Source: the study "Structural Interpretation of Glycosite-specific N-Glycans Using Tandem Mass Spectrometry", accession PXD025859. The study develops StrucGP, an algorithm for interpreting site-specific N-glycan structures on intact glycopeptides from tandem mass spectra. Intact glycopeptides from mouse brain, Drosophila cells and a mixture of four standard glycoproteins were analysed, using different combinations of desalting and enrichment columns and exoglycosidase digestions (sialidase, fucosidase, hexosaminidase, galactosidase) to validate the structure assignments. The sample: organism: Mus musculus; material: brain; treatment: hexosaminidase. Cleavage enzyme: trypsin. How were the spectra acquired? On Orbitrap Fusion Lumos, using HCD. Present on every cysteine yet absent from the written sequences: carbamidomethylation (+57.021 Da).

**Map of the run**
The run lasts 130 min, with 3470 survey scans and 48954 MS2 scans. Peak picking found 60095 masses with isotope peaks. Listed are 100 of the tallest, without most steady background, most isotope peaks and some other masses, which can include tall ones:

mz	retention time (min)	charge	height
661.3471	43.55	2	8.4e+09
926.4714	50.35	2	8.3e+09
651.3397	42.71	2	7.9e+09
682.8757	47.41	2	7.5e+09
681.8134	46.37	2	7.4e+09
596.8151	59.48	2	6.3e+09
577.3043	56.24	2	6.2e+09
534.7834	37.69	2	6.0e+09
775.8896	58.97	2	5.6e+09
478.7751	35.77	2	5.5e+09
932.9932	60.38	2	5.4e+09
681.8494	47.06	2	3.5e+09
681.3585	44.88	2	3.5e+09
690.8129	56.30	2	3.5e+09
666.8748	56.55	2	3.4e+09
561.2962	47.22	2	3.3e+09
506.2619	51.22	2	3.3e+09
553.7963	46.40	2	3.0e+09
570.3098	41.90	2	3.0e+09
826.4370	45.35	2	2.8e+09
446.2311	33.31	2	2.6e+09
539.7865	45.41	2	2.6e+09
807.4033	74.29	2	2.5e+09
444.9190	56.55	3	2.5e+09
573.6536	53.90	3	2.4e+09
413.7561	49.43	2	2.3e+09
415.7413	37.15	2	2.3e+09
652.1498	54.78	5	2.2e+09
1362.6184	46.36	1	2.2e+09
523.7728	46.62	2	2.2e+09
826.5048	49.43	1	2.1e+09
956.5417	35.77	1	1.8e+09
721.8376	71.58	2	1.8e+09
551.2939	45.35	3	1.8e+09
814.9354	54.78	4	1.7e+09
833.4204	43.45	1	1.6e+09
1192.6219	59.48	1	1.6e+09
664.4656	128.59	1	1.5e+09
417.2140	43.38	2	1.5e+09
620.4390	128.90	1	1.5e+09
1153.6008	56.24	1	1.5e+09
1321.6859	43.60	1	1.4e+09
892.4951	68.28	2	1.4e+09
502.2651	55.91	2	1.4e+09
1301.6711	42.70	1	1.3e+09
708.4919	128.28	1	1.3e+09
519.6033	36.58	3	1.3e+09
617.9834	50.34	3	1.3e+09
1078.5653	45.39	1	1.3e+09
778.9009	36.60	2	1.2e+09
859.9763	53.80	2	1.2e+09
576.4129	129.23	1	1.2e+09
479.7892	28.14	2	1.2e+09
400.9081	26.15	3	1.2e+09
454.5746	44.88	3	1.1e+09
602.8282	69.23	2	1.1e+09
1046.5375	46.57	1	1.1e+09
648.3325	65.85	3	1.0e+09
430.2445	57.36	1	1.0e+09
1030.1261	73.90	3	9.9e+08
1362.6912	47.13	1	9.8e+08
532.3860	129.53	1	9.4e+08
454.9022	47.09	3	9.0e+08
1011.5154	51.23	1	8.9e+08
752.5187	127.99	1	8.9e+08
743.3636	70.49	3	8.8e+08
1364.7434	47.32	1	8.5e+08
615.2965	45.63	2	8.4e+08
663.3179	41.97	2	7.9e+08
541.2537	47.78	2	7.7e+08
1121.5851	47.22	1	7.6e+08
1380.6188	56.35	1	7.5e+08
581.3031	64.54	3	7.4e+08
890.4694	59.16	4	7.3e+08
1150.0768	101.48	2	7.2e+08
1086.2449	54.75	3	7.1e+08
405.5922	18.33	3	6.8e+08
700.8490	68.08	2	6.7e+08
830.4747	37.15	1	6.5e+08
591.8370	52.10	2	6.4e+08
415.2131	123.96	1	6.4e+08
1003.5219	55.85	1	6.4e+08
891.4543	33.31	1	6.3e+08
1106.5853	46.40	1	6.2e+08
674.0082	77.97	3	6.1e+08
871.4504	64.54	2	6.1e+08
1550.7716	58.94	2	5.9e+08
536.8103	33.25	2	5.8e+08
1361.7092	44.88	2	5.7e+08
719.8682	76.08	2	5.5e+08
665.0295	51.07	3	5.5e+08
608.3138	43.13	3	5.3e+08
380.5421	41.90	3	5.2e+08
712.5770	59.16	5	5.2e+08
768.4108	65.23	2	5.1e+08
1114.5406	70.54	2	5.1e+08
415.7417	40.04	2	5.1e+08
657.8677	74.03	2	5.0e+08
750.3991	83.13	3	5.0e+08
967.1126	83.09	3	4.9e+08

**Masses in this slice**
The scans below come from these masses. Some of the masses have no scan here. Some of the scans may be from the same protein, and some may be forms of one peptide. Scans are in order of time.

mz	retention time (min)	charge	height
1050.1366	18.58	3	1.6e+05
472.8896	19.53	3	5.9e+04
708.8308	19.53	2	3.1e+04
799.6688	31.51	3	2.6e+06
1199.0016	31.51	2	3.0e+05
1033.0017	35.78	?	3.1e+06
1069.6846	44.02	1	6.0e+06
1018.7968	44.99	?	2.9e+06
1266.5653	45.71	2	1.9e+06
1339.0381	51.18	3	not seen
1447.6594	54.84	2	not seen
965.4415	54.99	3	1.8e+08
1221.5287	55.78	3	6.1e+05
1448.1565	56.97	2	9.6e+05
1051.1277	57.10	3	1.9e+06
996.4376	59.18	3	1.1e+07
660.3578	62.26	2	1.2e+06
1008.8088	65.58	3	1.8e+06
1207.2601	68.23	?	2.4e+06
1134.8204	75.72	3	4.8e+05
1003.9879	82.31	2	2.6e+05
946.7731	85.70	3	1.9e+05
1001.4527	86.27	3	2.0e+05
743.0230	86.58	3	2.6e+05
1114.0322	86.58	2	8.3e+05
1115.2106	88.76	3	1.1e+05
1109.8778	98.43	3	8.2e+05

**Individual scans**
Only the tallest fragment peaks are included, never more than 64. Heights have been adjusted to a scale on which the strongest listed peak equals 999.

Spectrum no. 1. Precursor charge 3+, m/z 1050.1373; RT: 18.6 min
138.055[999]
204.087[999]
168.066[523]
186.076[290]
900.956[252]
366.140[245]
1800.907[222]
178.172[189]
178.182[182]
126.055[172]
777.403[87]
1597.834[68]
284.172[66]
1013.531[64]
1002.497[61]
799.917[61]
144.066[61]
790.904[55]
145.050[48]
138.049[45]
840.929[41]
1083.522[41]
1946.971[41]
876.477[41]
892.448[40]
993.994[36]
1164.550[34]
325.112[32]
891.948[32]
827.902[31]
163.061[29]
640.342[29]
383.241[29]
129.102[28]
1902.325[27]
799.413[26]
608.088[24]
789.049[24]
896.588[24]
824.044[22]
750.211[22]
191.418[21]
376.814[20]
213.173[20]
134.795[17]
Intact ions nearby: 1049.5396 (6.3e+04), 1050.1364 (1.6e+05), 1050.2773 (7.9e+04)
Annotated peaks:
y2 +HK 284.172
y3 +V 383.241
y5 +QE 640.342
y6 +H 777.403
y7 +V 876.477
y8 +H 1013.531
a2 129.102
HexNAc fragment oxonium 138.055
HexNAc fragment oxonium 144.066
HexNAc-2H2O oxonium 168.066
HexNAc-H2O oxonium 186.076
HexNAc oxonium 204.087
HexHexNAc oxonium 366.140
Y0++ 799.413
Y1++ 900.956
Y2++ 1002.497
Y3++ 1083.522
Y4++ 1164.550
Y0 1597.834
Y1 1800.907
Y1+Fuc 1946.971
Putative peptide: VGNNTVHVHQEVHK carrying about 1550 Da of N-glycan of unsettled composition, taking the precursor as the M+1 isotope peak
Match confidence: probable
Other candidates: none in contention

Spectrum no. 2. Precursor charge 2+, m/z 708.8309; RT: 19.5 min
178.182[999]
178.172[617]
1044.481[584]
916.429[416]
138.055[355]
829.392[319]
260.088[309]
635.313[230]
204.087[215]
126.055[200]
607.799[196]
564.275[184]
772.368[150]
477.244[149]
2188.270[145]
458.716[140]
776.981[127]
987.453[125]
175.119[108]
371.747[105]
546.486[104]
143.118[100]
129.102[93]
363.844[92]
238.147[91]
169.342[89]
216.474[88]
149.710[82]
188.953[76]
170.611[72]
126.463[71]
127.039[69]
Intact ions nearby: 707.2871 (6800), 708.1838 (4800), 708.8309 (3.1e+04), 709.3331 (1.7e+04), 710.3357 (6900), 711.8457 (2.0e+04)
Annotated peaks:
y1 +R 175.119
y4 +STN 477.244
y5 +S 564.275
y6 +A 635.313
y7 +H 772.368
y8 +G 829.392
y9 +S 916.429
y9++ 458.716
y10 +A 987.453
y11 +G 1044.481
y13++ +GL 607.799
b3 +SDG 260.088
Putative peptide: SDGLGASGHASSTNR
Match confidence: secure
Other candidates: none in contention

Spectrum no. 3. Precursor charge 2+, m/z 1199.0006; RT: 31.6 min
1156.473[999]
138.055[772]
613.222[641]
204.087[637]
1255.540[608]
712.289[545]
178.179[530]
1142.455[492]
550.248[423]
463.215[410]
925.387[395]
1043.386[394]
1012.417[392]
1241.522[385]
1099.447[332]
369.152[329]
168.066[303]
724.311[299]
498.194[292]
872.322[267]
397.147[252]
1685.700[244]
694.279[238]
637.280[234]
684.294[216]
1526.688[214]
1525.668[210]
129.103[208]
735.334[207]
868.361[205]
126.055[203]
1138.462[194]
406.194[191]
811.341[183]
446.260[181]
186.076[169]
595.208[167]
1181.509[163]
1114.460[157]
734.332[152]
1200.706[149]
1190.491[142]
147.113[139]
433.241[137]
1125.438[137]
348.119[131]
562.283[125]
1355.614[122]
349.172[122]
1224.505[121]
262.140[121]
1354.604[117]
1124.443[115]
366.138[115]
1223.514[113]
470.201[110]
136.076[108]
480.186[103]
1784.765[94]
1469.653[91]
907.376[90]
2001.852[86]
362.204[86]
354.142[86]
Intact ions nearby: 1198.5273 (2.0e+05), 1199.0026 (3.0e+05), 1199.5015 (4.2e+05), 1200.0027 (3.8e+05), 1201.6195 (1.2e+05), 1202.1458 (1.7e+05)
Annotated peaks:
y1 +K 147.113
y2 +D 262.140
y3 +S 349.172
y4 +G 406.194
y5 +G 463.215
y6 +S 550.248
y7 +S 637.280
y8 +S 724.311
y9 +S 811.341
y10 +G 868.361
y11 +G 925.387
y12 +S 1012.417
y13 +S 1099.447
y14 +G 1156.473
y15 +V 1255.540
y16 +V 1354.604
y18 +GN 1525.668
y19 +C 1685.700
y20 +V 1784.765
b4 397.147
b5 +T 498.194
b6 +D 613.222
b7 +V 712.289
b8 +C 872.322
b10 +GN 1043.386
b11 +V 1142.455
b12 +V 1241.522
y1-H2O 129.103
y11-H2O 907.376
y14-H2O 1138.462
b5-H2O 480.186
b6-H2O 595.208
b7-H2O 694.279
b11-H2O 1124.443
b12-H2O 1223.514
b12-NH3 1224.505
a4 369.152
a5 470.201
a7 684.294
a11 1114.460
parent-NH3++ 1190.491
DHT internal 354.142
b11-H2O isotope 1125.438
y16 isotope 1355.614
Putative peptide: GSDHTDVCGNVVGSSGGSSSSGGSDK
Match confidence: secure
Other candidates: none in contention

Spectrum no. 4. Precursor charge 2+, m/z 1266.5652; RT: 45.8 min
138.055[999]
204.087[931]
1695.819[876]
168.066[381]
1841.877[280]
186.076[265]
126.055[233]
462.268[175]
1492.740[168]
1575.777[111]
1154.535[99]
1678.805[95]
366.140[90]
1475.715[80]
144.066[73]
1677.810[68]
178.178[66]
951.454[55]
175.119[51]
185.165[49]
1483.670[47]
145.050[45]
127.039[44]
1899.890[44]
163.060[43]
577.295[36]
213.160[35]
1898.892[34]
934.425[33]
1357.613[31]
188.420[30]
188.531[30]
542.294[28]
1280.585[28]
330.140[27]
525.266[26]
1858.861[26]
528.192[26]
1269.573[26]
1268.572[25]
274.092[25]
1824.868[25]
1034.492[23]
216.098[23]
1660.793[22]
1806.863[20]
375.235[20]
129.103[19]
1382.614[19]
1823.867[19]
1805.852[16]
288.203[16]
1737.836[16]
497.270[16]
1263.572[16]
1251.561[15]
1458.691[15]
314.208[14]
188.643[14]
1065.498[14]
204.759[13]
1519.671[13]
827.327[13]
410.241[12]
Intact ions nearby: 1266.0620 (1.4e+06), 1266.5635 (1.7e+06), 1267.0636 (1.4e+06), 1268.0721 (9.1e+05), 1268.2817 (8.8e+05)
Annotated peaks:
y1 +R 175.119
y2 +L 288.203
y3 +S 375.235
y4 +S 462.268
y5 +D 577.295
y8 +PYN 951.454
y9 +N 1065.498
y11 +TN 1280.585
b2 +VL 213.160
b3 +T 314.208
b5 +NN 542.294
y8-NH3 934.425
y11-NH3 1263.572
b4-H2O 410.241
b5-NH3 525.266
a2 185.165
HexNAc fragment oxonium 138.055
HexNAc fragment oxonium 144.066
HexNAc-2H2O oxonium 168.066
HexNAc-H2O oxonium 186.076
HexNAc oxonium 204.087
HexHexNAc oxonium 366.140
Hex2HexNAc oxonium 528.192
Y0 1492.740
Y1 1695.819
Y1+Fuc 1841.877
Y2 1898.892
TN internal 216.098
TNN internal 330.140
Y2 isotope 1899.890
Putative peptide: VLTNNPYN[+1038.3751]DSSLR at M+1
Match confidence: probable
Other candidates: none in contention

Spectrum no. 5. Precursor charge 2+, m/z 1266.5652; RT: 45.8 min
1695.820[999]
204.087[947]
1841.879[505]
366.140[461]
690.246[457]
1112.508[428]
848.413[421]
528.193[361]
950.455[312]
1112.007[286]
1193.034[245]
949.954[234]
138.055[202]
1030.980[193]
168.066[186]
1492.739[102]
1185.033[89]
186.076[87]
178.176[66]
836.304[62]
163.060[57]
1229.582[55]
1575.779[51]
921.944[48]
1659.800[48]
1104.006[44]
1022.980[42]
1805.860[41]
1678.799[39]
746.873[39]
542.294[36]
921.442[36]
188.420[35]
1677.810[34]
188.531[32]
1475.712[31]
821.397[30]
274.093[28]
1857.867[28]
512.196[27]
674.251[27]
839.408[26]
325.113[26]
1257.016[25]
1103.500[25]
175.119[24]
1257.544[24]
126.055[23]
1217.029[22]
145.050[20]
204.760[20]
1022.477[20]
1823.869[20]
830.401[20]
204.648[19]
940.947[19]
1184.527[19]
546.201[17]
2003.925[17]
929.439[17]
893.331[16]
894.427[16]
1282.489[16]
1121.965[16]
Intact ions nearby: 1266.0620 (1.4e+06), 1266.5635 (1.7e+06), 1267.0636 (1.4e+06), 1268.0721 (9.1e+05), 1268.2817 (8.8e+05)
Annotated peaks: no assignments
Putative peptide: unknown

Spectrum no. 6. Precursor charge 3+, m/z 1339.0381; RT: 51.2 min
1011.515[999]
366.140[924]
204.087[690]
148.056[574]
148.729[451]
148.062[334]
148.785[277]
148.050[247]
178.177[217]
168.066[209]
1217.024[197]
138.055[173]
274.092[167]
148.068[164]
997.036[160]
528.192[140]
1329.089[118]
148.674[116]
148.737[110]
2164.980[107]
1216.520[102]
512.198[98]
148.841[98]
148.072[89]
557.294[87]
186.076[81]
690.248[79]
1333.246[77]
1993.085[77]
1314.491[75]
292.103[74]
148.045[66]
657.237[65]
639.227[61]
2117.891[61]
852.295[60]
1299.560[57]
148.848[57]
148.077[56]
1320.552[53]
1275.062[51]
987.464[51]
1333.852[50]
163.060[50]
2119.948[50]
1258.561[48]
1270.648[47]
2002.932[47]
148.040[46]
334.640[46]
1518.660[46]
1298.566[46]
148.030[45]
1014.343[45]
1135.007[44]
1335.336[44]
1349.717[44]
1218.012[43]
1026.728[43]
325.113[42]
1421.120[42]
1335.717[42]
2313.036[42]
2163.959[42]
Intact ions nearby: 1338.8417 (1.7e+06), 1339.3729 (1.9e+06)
Annotated peaks: no assignments
Putative peptide: unidentified

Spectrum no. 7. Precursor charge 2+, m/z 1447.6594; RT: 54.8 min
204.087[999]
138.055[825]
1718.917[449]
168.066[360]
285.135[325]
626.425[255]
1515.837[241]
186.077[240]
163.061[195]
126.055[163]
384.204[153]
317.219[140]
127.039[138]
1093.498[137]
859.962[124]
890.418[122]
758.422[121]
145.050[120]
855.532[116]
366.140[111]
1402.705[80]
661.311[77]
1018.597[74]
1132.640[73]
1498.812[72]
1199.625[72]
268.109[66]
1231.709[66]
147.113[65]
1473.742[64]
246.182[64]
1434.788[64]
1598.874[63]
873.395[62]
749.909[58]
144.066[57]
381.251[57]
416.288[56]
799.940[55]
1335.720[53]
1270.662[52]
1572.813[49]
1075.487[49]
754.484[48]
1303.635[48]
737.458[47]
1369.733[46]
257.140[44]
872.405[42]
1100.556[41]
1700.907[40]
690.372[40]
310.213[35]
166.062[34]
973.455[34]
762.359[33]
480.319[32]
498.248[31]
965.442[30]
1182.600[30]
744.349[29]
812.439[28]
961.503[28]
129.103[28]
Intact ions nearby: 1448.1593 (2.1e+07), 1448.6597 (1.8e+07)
Annotated peaks:
y1 +K 147.113
y2 +V 246.182
y7 762.359
y12 1303.635
y13 +V 1402.705
y14 +I 1515.837
y14++ 758.422
y17++ +NYE 961.503
y1-H2O 129.103
y14-NH3 1498.812
y14-NH3++ 749.909
b19-H2O++ 1093.498
Putative peptide: NYM[+15.9949]SNPSYNYEIVNRASLACGPMVK
Match confidence: probable
Other candidates: none in contention

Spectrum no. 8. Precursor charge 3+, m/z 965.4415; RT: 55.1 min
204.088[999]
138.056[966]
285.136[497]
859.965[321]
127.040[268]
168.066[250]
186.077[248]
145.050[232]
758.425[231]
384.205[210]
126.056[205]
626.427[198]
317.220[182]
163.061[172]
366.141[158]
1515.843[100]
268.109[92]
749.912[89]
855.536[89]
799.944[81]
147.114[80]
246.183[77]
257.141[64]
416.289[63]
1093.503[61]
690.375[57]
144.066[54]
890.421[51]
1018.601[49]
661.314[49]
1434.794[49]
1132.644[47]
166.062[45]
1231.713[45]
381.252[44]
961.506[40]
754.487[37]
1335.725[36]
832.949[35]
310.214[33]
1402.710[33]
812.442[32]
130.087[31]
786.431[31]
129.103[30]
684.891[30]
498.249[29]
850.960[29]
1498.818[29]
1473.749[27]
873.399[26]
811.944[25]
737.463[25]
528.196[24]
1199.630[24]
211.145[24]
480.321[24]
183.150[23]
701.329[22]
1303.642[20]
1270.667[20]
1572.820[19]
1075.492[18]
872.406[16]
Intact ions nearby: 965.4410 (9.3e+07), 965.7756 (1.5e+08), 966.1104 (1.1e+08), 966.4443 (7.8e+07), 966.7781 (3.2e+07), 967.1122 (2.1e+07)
Same neutral mass as scan 7, in a different charge state and at about the same time. The peaks in common include that scan's y1, y2, y12, y13, y14, y14++ and y17++.
Annotated peaks:
y1 +K 147.114
y2 +V 246.183
y12 1303.642
y13 +V 1402.710
y14 +I 1515.843
y14++ 758.425
y17++ +NYE 961.506
y1-H2O 129.103
y1-NH3 130.087
y14-NH3 1498.818
y14-NH3++ 749.912
b19-H2O++ 1093.503
Putative peptide: NYM[+15.9949]SNPSYNYEIVNRASLACGPMVK
Match confidence: uncertain
Other candidates: none in contention

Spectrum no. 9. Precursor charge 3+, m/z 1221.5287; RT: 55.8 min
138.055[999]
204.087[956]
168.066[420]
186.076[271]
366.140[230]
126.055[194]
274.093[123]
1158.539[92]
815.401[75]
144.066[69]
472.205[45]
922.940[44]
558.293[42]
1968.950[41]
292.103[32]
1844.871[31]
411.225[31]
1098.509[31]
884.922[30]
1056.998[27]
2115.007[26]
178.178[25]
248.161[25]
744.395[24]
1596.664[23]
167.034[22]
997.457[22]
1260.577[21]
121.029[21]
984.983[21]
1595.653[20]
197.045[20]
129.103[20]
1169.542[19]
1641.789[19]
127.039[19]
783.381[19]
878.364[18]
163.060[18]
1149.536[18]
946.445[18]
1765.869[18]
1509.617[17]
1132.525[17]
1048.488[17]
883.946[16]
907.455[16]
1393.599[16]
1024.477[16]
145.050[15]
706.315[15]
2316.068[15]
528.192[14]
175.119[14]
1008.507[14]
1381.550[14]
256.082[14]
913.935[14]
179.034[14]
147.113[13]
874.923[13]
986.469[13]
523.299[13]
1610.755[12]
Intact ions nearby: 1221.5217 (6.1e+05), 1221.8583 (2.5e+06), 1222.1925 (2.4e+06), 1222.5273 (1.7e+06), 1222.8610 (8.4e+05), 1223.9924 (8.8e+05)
Annotated peaks:
y1 +K 147.113
y2 +T 248.161
y3 +Y 411.225
y4 +F 558.293
y6 +SV 744.395
y7 +Y 907.455
y8 +T 1008.507
y14 1641.789
b5 472.205
b7 +PH 706.315
b9 +GD 878.364
y1-H2O 129.103
HexNAc fragment oxonium 138.055
HexNAc fragment oxonium 144.066
HexNAc-2H2O oxonium 168.066
HexNAc-H2O oxonium 186.076
HexNAc oxonium 204.087
HexHexNAc oxonium 366.140
Hex2HexNAc oxonium 528.192
Y0++ 1056.998
Y1++ 1158.539
Y1 2316.068
Putative peptide: TPASDPHGDNLTYSVFYTK carrying about 1550 Da of N-glycan of unsettled composition
Match confidence: probable
Other candidates: none in contention

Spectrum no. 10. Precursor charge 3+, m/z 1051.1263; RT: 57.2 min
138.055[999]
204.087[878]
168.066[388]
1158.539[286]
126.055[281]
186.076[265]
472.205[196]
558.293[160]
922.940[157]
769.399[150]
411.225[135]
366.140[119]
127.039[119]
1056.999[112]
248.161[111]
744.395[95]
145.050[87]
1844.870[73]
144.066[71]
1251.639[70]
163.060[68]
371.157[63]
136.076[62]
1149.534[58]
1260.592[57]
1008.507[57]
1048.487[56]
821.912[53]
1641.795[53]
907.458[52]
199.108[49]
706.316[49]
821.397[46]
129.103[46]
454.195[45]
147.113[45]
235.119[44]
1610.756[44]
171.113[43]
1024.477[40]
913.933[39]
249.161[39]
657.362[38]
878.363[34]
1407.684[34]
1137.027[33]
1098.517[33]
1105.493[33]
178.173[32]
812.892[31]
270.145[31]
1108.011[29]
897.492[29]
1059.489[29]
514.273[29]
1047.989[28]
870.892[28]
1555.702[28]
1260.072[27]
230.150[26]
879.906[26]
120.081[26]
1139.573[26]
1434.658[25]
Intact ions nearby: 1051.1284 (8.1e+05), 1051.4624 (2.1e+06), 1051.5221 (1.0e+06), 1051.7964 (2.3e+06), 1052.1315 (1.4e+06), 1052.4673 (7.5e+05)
Annotated peaks:
y1 +K 147.113
y2 +T 248.161
y3 +Y 411.225
y4 +F 558.293
y5 +V 657.362
y6 +S 744.395
y7 +Y 907.458
y8 +T 1008.507
y12 1407.684
y14 +PH 1641.795
y14++ 821.397
b2 +TP 199.108
b3 +A 270.145
b5 +SD 472.205
b7 +PH 706.316
b9 +GD 878.363
b11 +NL 1105.493
b15 1555.702
y1-H2O 129.103
y2-H2O 230.150
y14-NH3++ 812.892
b5-H2O 454.195
a2 171.113
HexNAc fragment oxonium 138.055
HexNAc fragment oxonium 144.066
HexNAc-2H2O oxonium 168.066
HexNAc-H2O oxonium 186.076
HexNAc oxonium 204.087
HexHexNAc oxonium 366.140
Y0++ 1056.999
Y1++ 1158.539
Y2++ 1260.072
PH internal 235.119
PASD internal 371.157
imm(F) 120.081
imm(Y) 136.076
Putative peptide: TPASDPHGDNLTYSVFYTK plus an N-glycan near 1038 Da; its composition is open
Match confidence: probable
Other candidates: none in contention

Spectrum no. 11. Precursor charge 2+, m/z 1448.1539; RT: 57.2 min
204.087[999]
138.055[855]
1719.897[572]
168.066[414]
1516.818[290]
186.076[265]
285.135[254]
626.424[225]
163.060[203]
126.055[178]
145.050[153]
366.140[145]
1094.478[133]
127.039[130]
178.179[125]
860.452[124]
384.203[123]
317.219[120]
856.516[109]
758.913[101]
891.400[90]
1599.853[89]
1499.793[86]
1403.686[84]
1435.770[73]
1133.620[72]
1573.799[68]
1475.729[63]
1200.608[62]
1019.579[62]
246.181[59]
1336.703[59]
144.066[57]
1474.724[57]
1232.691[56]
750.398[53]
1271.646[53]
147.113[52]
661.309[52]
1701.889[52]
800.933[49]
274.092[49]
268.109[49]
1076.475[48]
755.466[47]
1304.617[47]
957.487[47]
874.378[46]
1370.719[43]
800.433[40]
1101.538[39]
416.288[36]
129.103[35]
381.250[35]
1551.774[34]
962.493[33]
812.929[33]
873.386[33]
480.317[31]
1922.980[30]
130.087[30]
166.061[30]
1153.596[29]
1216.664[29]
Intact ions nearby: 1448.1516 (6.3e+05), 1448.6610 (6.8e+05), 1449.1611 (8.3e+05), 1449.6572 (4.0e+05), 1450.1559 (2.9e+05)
Annotated peaks:
y1 +K 147.113
y2 +V 246.181
y9 962.493
y14 1516.818
y14++ 758.913
y17 +NYE 1922.980
y1-H2O 129.103
y1-NH3 130.087
y14-NH3 1499.793
y14-NH3++ 750.398
b19-NH3++ 1094.478
Putative peptide: NYM[+15.9949]SNPSYNYEIVN[+0.9840]RASLACGPMVK
Match confidence: uncertain
Other candidates: none in contention

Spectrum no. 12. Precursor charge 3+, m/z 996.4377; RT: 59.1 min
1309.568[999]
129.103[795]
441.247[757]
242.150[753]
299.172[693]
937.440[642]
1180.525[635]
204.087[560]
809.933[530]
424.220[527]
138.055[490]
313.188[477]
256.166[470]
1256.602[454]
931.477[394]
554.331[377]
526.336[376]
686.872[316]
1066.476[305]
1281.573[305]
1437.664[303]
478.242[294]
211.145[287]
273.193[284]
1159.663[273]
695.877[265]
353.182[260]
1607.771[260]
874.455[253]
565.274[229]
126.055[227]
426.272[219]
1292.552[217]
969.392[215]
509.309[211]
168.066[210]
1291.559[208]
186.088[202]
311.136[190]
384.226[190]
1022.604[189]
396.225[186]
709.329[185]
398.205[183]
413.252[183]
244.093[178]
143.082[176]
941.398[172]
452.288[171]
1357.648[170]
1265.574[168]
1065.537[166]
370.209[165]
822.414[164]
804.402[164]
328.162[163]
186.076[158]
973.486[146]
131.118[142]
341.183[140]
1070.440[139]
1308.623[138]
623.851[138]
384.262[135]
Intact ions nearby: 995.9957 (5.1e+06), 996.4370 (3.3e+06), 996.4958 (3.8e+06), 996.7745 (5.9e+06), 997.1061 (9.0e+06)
Annotated peaks:
y25++ 1309.568
b3 +LGA 242.150
b4 +G 299.172
b5 +A 370.209
Putative peptide: LGAGALNPGSYASLEDTSDKM[+15.9949]DGTASDDGR
Match confidence: uncertain
Other candidates: none in contention

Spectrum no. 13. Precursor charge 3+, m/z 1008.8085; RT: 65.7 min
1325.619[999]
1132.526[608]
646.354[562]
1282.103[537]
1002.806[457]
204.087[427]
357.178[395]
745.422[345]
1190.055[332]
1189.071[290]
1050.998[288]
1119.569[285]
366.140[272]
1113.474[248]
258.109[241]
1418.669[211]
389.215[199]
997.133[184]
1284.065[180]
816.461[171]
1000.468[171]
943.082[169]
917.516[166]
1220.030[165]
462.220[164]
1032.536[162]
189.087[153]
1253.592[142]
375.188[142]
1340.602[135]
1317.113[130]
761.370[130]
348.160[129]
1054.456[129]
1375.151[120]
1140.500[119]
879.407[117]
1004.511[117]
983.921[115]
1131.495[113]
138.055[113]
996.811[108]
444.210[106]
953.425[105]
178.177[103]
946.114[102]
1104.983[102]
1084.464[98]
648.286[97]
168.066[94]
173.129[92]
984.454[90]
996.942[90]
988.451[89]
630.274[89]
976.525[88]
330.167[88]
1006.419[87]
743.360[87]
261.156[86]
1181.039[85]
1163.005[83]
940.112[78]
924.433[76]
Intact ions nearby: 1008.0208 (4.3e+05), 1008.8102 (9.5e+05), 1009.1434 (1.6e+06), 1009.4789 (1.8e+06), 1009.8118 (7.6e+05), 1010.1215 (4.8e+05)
Annotated peaks:
y3 +GGK 261.156
y5 +GA 389.215
y8 +GTV 646.354
y9 +V 745.422
y10 +A 816.461
y11 +T 917.516
y12 +D 1032.536
y13 +S 1119.569
y19++ 879.407
y21++ +LE 1000.468
y22++ +T 1050.998
y23++ +Y 1132.526
y24++ +I 1189.071
y25++ +E 1253.592
y26++ +G 1282.103
y27++ +S 1325.619
y28++ +V 1375.151
y29++ +S 1418.669
y29+++ 946.114
b2 +ST 189.087
b4 +SV 375.188
b5 +S 462.220
b7 +GE 648.286
b8 +I 761.370
b9 +Y 924.433
b18++ 953.425
b19++ +S 996.942
b20++ +D 1054.456
b21++ +T 1104.983
b22++ +A 1140.500
y27-NH3++ 1317.113
b3-H2O 258.109
b4-H2O 357.178
b5-H2O 444.210
b7-H2O 630.274
b8-H2O 743.360
b22-H2O++ 1131.495
b23-H2O++ 1181.039
parent-H2O+++ 1002.806
Putative peptide: STSVSGEIYTLEHNDGSQSDTAVGTVGAGGK
Match confidence: secure
Other candidates: none in contention

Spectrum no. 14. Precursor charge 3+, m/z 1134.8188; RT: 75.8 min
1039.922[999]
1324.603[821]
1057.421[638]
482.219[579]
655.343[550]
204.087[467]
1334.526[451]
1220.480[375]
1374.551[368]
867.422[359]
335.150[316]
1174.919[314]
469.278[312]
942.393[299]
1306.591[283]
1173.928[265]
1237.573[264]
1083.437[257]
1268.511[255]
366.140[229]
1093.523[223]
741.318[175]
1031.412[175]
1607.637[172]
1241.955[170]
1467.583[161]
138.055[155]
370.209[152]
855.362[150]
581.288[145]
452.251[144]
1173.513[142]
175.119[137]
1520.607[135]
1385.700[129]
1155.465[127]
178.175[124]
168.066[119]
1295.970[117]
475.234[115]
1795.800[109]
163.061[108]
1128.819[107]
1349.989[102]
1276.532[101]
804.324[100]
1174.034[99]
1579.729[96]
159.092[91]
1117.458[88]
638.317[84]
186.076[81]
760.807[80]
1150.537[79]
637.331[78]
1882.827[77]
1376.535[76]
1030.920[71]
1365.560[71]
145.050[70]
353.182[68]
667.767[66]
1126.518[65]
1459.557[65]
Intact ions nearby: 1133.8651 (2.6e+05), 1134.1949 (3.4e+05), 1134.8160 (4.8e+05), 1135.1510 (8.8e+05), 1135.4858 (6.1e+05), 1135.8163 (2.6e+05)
Annotated peaks:
y1 +R 175.119
y2 +C 335.150
y3 +F 482.219
y4 +V 581.288
y5 +C 741.318
y6 +N 855.362
y7 +S 942.393
y8 +D 1057.421
y9 +Y 1220.480
y10 +N 1334.526
y10++ 667.767
y11 +W 1520.607
y11++ 760.807
y12 +S 1607.637
y12++ 804.324
y17++ 1039.922
y18++ +S 1083.437
y20++ +GS 1155.465
y22++ +PE 1268.511
y24++ +PD 1374.551
y26++ +GE 1467.583
b4 370.209
b5 +V 469.278
b7 +GE 655.343
b9 +PD 867.422
b11 +PE 1093.523
b12 +G 1150.537
b13 +S 1237.573
b14 +S 1324.603
b17 +PGT 1579.729
b19 +SE 1795.800
b20 +S 1882.827
y17-H2O++ 1030.920
y17-NH3++ 1031.412
b4-NH3 353.182
b5-NH3 452.251
b7-H2O 637.331
b7-NH3 638.317
b14-H2O 1306.591
parent-H2O+++ 1128.819
imm(W) 159.092
Putative peptide: QAGLVGEPDPEGSSPGTSESWNYDSNCVFCR
Match confidence: secure
Other candidates: none in contention

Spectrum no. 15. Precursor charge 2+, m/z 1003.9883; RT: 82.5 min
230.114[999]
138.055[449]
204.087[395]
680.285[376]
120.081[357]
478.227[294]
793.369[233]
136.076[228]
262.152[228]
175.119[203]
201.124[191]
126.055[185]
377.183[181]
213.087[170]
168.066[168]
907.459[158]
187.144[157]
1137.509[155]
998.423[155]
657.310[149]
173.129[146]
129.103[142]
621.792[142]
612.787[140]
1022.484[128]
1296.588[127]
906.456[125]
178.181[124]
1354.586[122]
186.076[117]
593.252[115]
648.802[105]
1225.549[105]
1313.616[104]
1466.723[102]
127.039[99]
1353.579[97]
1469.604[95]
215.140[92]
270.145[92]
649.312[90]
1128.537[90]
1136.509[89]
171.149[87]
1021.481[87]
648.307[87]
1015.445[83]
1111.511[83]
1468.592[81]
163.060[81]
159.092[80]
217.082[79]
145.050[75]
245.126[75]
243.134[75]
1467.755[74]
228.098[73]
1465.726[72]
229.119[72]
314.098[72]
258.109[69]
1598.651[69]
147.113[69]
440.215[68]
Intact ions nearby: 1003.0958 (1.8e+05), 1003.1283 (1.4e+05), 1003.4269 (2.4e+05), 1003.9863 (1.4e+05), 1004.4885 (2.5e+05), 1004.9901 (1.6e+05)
Annotated peaks:
b2 +QT 230.114
b3 +F 377.183
b9 1015.445
b10 +I 1128.537
b11++ +N 621.792
b12 +A 1313.616
b12++ 657.310
b2-NH3 213.087
b9-NH3 998.423
b10-NH3 1111.511
b11-NH3 1225.549
b11-H2O++ 612.787
b12-NH3 1296.588
b12-H2O++ 648.307
b12-NH3++ 648.802
imm(F) 120.081
Putative peptide: QTFIGHESDINAVAFFPN
Match confidence: probable
Other candidates: none in contention

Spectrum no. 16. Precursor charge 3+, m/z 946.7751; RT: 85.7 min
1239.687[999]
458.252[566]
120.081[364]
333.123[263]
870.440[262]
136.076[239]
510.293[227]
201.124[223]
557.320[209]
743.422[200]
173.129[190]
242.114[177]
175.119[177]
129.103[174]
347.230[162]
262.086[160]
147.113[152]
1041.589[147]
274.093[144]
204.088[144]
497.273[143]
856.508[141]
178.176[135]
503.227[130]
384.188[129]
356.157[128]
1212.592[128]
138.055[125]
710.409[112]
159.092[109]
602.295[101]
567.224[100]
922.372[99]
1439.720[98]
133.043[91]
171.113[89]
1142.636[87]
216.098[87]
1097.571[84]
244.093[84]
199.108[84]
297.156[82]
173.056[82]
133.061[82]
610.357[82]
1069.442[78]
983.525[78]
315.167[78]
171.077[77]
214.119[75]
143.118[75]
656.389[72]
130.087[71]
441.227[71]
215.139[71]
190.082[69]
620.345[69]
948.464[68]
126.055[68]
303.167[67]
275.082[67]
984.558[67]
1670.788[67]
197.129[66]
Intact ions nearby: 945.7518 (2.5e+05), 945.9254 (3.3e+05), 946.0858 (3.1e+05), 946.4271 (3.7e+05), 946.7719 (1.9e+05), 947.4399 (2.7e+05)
Annotated peaks:
y1 +K 147.113
y3 +SL 347.230
y4 +Y 510.293
y6 +SI 710.409
y7 +C 870.440
y8 +I 983.525
y9 +N 1097.571
y10 +D 1212.592
y13 +GGL 1439.720
y15 +AC 1670.788
b2 +TC 262.086
b3 +A 333.123
b5 +YA 567.224
b9 922.372
b10 +F 1069.442
y1-H2O 129.103
y1-NH3 130.087
PSG internal 242.114
CGG internal 275.082
PSGN internal 356.157
PSGNF internal 503.227
PSGNFV internal 602.295
imm(F) 120.081
imm(C(cam)) 133.043
imm(Y) 136.076
Putative peptide: TCAYAPSGNFVACGGLDNICSIYSLK
Match confidence: secure
Other candidates: none in contention
Further peaks fit a co-eluting peptide: TVVNTITGSTNVGDQLPTGQLSVVPWR, charge 3, m/z 947.17; its peaks: y1 175.119, b2 201.124, y3 458.252, y4 557.320, y5 656.389, y6 743.422, y7 856.508, y8 984.558, y9 1041.589, y10 1142.636, y11 1239.687

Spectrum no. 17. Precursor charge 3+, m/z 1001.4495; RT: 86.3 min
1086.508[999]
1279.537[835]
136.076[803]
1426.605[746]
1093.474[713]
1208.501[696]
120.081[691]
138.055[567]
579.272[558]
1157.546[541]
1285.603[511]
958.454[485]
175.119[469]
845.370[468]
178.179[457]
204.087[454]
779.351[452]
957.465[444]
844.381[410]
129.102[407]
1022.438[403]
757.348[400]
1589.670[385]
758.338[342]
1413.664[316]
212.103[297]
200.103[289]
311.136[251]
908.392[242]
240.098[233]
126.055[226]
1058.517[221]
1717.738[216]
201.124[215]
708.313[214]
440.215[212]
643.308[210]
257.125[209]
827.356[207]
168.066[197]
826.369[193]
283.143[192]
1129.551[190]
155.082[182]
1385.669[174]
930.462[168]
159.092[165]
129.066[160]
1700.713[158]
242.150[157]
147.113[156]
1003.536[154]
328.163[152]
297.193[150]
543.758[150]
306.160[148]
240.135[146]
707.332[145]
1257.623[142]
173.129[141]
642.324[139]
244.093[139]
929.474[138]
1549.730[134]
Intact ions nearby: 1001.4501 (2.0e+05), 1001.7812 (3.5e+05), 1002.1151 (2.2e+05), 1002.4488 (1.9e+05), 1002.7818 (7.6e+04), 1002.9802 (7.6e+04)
Annotated peaks:
y1 +R 175.119
y2 +M 306.160
y4 +SW 579.272
y5 +Q[+0.9840] 708.313
y6 +A 779.351
y7 +E 908.392
y8 +N 1022.438
y9 +A 1093.474
y10 +D 1208.501
y11 +A 1279.537
y12 +F 1426.605
y13 +Y 1589.670
y14 +Q 1717.738
b5 642.324
b6 +D 757.348
b7 +S 844.381
b8 +L 957.465
b9 +Q[+0.9840] 1086.508
b9++ 543.758
b10 +A 1157.546
b11 +Q 1285.603
b11++ 643.308
b12 +Q 1413.664
b12++ 707.332
y14-NH3 1700.713
b7-H2O 826.369
b7-NH3 827.356
a8 929.474
a9 1058.517
a10 1129.551
a12 1385.669
SL-CO internal 173.129
AQ internal 200.103
SL internal 201.124
QD internal 244.093
QQ internal 257.125
AQQ internal 328.163
imm(F) 120.081
imm(Y) 136.076
imm(W) 159.092
Putative peptide: RQDLEDSLQ[+0.9840]AQQYFADANEAQ[+0.9840]SWMR
Match confidence: secure
Other candidates: none in contention

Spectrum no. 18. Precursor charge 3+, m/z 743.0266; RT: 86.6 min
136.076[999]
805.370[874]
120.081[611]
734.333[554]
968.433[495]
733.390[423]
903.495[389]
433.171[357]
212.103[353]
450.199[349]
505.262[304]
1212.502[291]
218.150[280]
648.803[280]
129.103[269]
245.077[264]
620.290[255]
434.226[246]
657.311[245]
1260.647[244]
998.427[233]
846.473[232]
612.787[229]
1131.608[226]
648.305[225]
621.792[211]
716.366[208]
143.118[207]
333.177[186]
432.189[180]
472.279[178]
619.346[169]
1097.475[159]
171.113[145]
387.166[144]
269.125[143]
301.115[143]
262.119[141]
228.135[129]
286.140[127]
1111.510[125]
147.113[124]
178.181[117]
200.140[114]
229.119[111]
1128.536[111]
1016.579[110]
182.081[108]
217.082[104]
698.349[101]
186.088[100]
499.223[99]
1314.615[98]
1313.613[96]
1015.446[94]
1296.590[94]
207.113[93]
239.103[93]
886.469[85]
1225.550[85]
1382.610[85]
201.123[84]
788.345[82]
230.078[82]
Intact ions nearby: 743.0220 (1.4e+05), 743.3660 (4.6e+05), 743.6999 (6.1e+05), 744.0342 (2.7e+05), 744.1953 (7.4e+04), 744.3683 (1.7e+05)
Compared with scan 15, the neutral mass is about 220.10 Da heavier. The peaks in common include scan 15's b9, b10, b11++, b12 and b12++.
Annotated peaks:
y1 +Y 182.081
y2 +G 239.103
y4 +PN 450.199
b9 1015.446
b10 +I 1128.536
b11++ +N 621.792
b12 +A 1313.613
b12++ 657.311
y4-H2O 432.189
y4-NH3 433.171
b2-H2O 212.103
b9-NH3 998.427
b9-H2O++ 499.223
b10-NH3 1111.510
b11-NH3 1225.550
b11-H2O++ 612.787
b12-NH3 1296.590
b12-H2O++ 648.305
b12-NH3++ 648.803
PNG internal 269.125
imm(F) 120.081
imm(Y) 136.076
b12 isotope 1314.615
Putative peptide: QTFIGHESDINAVAFFPNGY
Match confidence: probable
Other candidates: none in contention

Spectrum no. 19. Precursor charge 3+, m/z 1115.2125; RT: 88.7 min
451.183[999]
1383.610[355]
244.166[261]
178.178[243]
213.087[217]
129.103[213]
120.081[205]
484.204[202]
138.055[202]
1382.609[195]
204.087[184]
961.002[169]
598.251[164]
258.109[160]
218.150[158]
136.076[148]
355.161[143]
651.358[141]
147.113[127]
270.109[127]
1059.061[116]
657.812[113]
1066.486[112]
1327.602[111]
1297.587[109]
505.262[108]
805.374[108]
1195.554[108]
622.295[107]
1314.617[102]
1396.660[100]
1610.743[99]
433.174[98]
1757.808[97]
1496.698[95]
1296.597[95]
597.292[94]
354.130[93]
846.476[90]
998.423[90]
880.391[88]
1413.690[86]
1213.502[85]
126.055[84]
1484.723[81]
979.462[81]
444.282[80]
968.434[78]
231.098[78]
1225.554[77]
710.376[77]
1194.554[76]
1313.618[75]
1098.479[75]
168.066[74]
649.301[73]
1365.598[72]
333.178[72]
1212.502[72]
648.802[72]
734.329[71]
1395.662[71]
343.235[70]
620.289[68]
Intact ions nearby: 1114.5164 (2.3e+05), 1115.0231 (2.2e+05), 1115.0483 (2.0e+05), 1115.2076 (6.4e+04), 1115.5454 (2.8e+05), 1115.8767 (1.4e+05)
Annotated peaks:
y1 +K 147.113
y2 +P 244.166
y3 +V 343.235
y7 880.391
y8 +V 979.462
y9 +S 1066.486
y10 +Q 1194.554
b3 +GEA 258.109
b13 1327.602
y1-H2O 129.103
y10 isotope 1195.554
Putative peptide: GEAVDEGEIAENLPEQEILIQSVCETM[+15.9949]VPK
Match confidence: probable
Other candidates: none in contention
Further peaks fit a co-eluting peptide: KTEIFNIGLDEYANDATDAK, charge 2, m/z 1114.54; its peaks: y2 218.150, y3 333.178, y5 505.262, y6 620.289, y7 734.329, y8 805.374, b7 846.476, y9 968.434, y11 1212.502, y13 1382.609

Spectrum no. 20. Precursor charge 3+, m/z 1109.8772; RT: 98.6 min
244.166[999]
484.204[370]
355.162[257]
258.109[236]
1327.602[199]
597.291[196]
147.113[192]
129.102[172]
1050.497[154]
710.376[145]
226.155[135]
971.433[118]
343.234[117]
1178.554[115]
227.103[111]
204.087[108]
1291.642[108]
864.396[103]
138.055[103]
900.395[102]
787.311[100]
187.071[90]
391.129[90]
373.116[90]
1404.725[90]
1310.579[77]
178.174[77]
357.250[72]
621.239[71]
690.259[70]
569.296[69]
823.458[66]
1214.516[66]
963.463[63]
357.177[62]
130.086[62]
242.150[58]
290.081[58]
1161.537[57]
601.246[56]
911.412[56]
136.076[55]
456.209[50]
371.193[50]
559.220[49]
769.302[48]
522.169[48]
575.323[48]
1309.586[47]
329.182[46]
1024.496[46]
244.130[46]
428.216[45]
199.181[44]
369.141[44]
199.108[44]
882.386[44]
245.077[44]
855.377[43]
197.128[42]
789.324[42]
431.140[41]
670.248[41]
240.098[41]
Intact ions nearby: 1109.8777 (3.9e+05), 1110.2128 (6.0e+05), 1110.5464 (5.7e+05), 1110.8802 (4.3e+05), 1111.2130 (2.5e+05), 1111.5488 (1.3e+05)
Relative to scan 19, this peptide measures about 16.01 Da lighter. Shared peaks include that scan's b3, b13, y1, y2 and y3. Shifted by that mass: that scan's y7 to 864.396, y8 to 963.463, y9 to 1050.497, y10 to 1178.554.
Annotated peaks:
y1 +K 147.113
y2 +P 244.166
y3 +V 343.234
y5 +TM 575.323
y7 +CE 864.396
y8 +V 963.463
y9 +S 1050.497
y10 +Q 1178.554
y11 +I 1291.642
y12 +L 1404.725
b2 +GE 187.071
b3 +A 258.109
b4 +V 357.177
b6 +DE 601.246
b8 +GE 787.311
b9 +I 900.395
b10 +A 971.433
b12 +EN 1214.516
b13 +L 1327.602
y1-H2O 129.102
y1-NH3 130.086
y2-H2O 226.155
y10-NH3 1161.537
b3-H2O 240.098
b8-H2O 769.302
b9-H2O 882.386
b13-H2O 1309.586
b13-NH3 1310.579
a4 329.182
VP internal 197.128
PE-CO internal 199.108
PE internal 227.103
IQ internal 242.150
DE internal 245.077
CE internal 290.081
PEQ internal 355.162
QEI internal 371.193
CET-H2O internal 373.116
CET internal 391.129
IAEN internal 428.216
DEGE internal 431.140
PEQE internal 484.204
CETM internal 522.169
PEQEI internal 597.291
PEQEIL internal 710.376
Putative peptide: GEAVDEGEIAENLPEQEILIQSVCETMVPK
Match confidence: secure
Other candidates: none in contention

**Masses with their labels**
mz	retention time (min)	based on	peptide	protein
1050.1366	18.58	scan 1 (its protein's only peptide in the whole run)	VGNNTVHVHQEVHK plus an N-glycan near 1550 Da; its composition is open, taking the precursor as the M+1 isotope peak	Dkk3 (rests on one peptide)
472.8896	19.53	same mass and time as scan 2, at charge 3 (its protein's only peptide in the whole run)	SDGLGASGHASSTNR	Btbd8 (rests on one peptide)
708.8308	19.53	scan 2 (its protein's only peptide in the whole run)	SDGLGASGHASSTNR	Btbd8 (rests on one peptide)
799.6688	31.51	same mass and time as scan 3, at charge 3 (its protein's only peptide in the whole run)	GSDHTDVCGNVVGSSGGSSSSGGSDK	Lzts3 (rests on one peptide)
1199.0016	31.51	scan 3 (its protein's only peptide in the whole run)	GSDHTDVCGNVVGSSGGSSSSGGSDK	Lzts3 (rests on one peptide)
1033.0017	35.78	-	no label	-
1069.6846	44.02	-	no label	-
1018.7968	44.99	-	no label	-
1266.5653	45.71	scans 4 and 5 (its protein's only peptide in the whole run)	VLTNNPYN[+1038.3751]DSSLR at M+1	Nfasc (rests on one peptide)
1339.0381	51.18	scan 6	no label	-
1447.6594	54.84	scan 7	NYM[+15.9949]SNPSYNYEIVNRASLACGPMVK	Dync1h1
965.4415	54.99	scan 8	NYM[+15.9949]SNPSYNYEIVNRASLACGPMVK (uncertain)	Dync1h1, if the peptide is right
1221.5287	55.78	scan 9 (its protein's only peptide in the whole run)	TPASDPHGDNLTYSVFYTK with an N-glycan of about 1550 Da, composition not settled	Neo1 (rests on one peptide)
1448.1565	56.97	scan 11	NYM[+15.9949]SNPSYNYEIVN[+0.9840]RASLACGPMVK (only a guess)	Dync1h1, if the peptide is right
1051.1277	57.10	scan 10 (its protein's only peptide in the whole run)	TPASDPHGDNLTYSVFYTK carrying about 1038 Da of N-glycan of unsettled composition	Neo1 (rests on one peptide)
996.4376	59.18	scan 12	LGAGALNPGSYASLEDTSDKM[+15.9949]DGTASDDGR (uncertain)	Clasp2, if the peptide is right
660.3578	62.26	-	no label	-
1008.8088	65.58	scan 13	STSVSGEIYTLEHNDGSQSDTAVGTVGAGGK	Rims1
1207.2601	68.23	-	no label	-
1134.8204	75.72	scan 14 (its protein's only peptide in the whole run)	QAGLVGEPDPEGSSPGTSESWNYDSNCVFCR	Hint3 (rests on one peptide)
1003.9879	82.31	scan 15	QTFIGHESDINAVAFFPN	Gnb2
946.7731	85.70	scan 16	TCAYAPSGNFVACGGLDNICSIYSLK	Gnb2
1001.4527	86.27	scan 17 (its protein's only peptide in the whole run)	RQDLEDSLQ[+0.9840]AQQYFADANEAQ[+0.9840]SWMR	SPTAN1 (rests on one peptide)
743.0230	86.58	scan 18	QTFIGHESDINAVAFFPNGY	Gnb2
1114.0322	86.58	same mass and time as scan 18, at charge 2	QTFIGHESDINAVAFFPNGY	Gnb2
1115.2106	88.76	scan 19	GEAVDEGEIAENLPEQEILIQSVCETM[+15.9949]VPK	Dync1h1
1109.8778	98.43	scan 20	GEAVDEGEIAENLPEQEILIQSVCETMVPK	Dync1h1

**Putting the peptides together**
- Scans 7, 19 and 20: 2 peptides of Cytoplasmic dynein 1 heavy chain 1 (Dync1h1, Q9JHU4). These scans cover residues 2117-2146 and 3368-3392 of its 4644 residues. Scans 8 and 11 may belong here too.
- Scans 15, 16 and 18: 3 peptides of Guanine nucleotide-binding protein G(I)/G(S)/G(T) subunit beta-2 (Gnb2, P62880). These scans cover residues 102-127 and 220-239 of its 340 residues.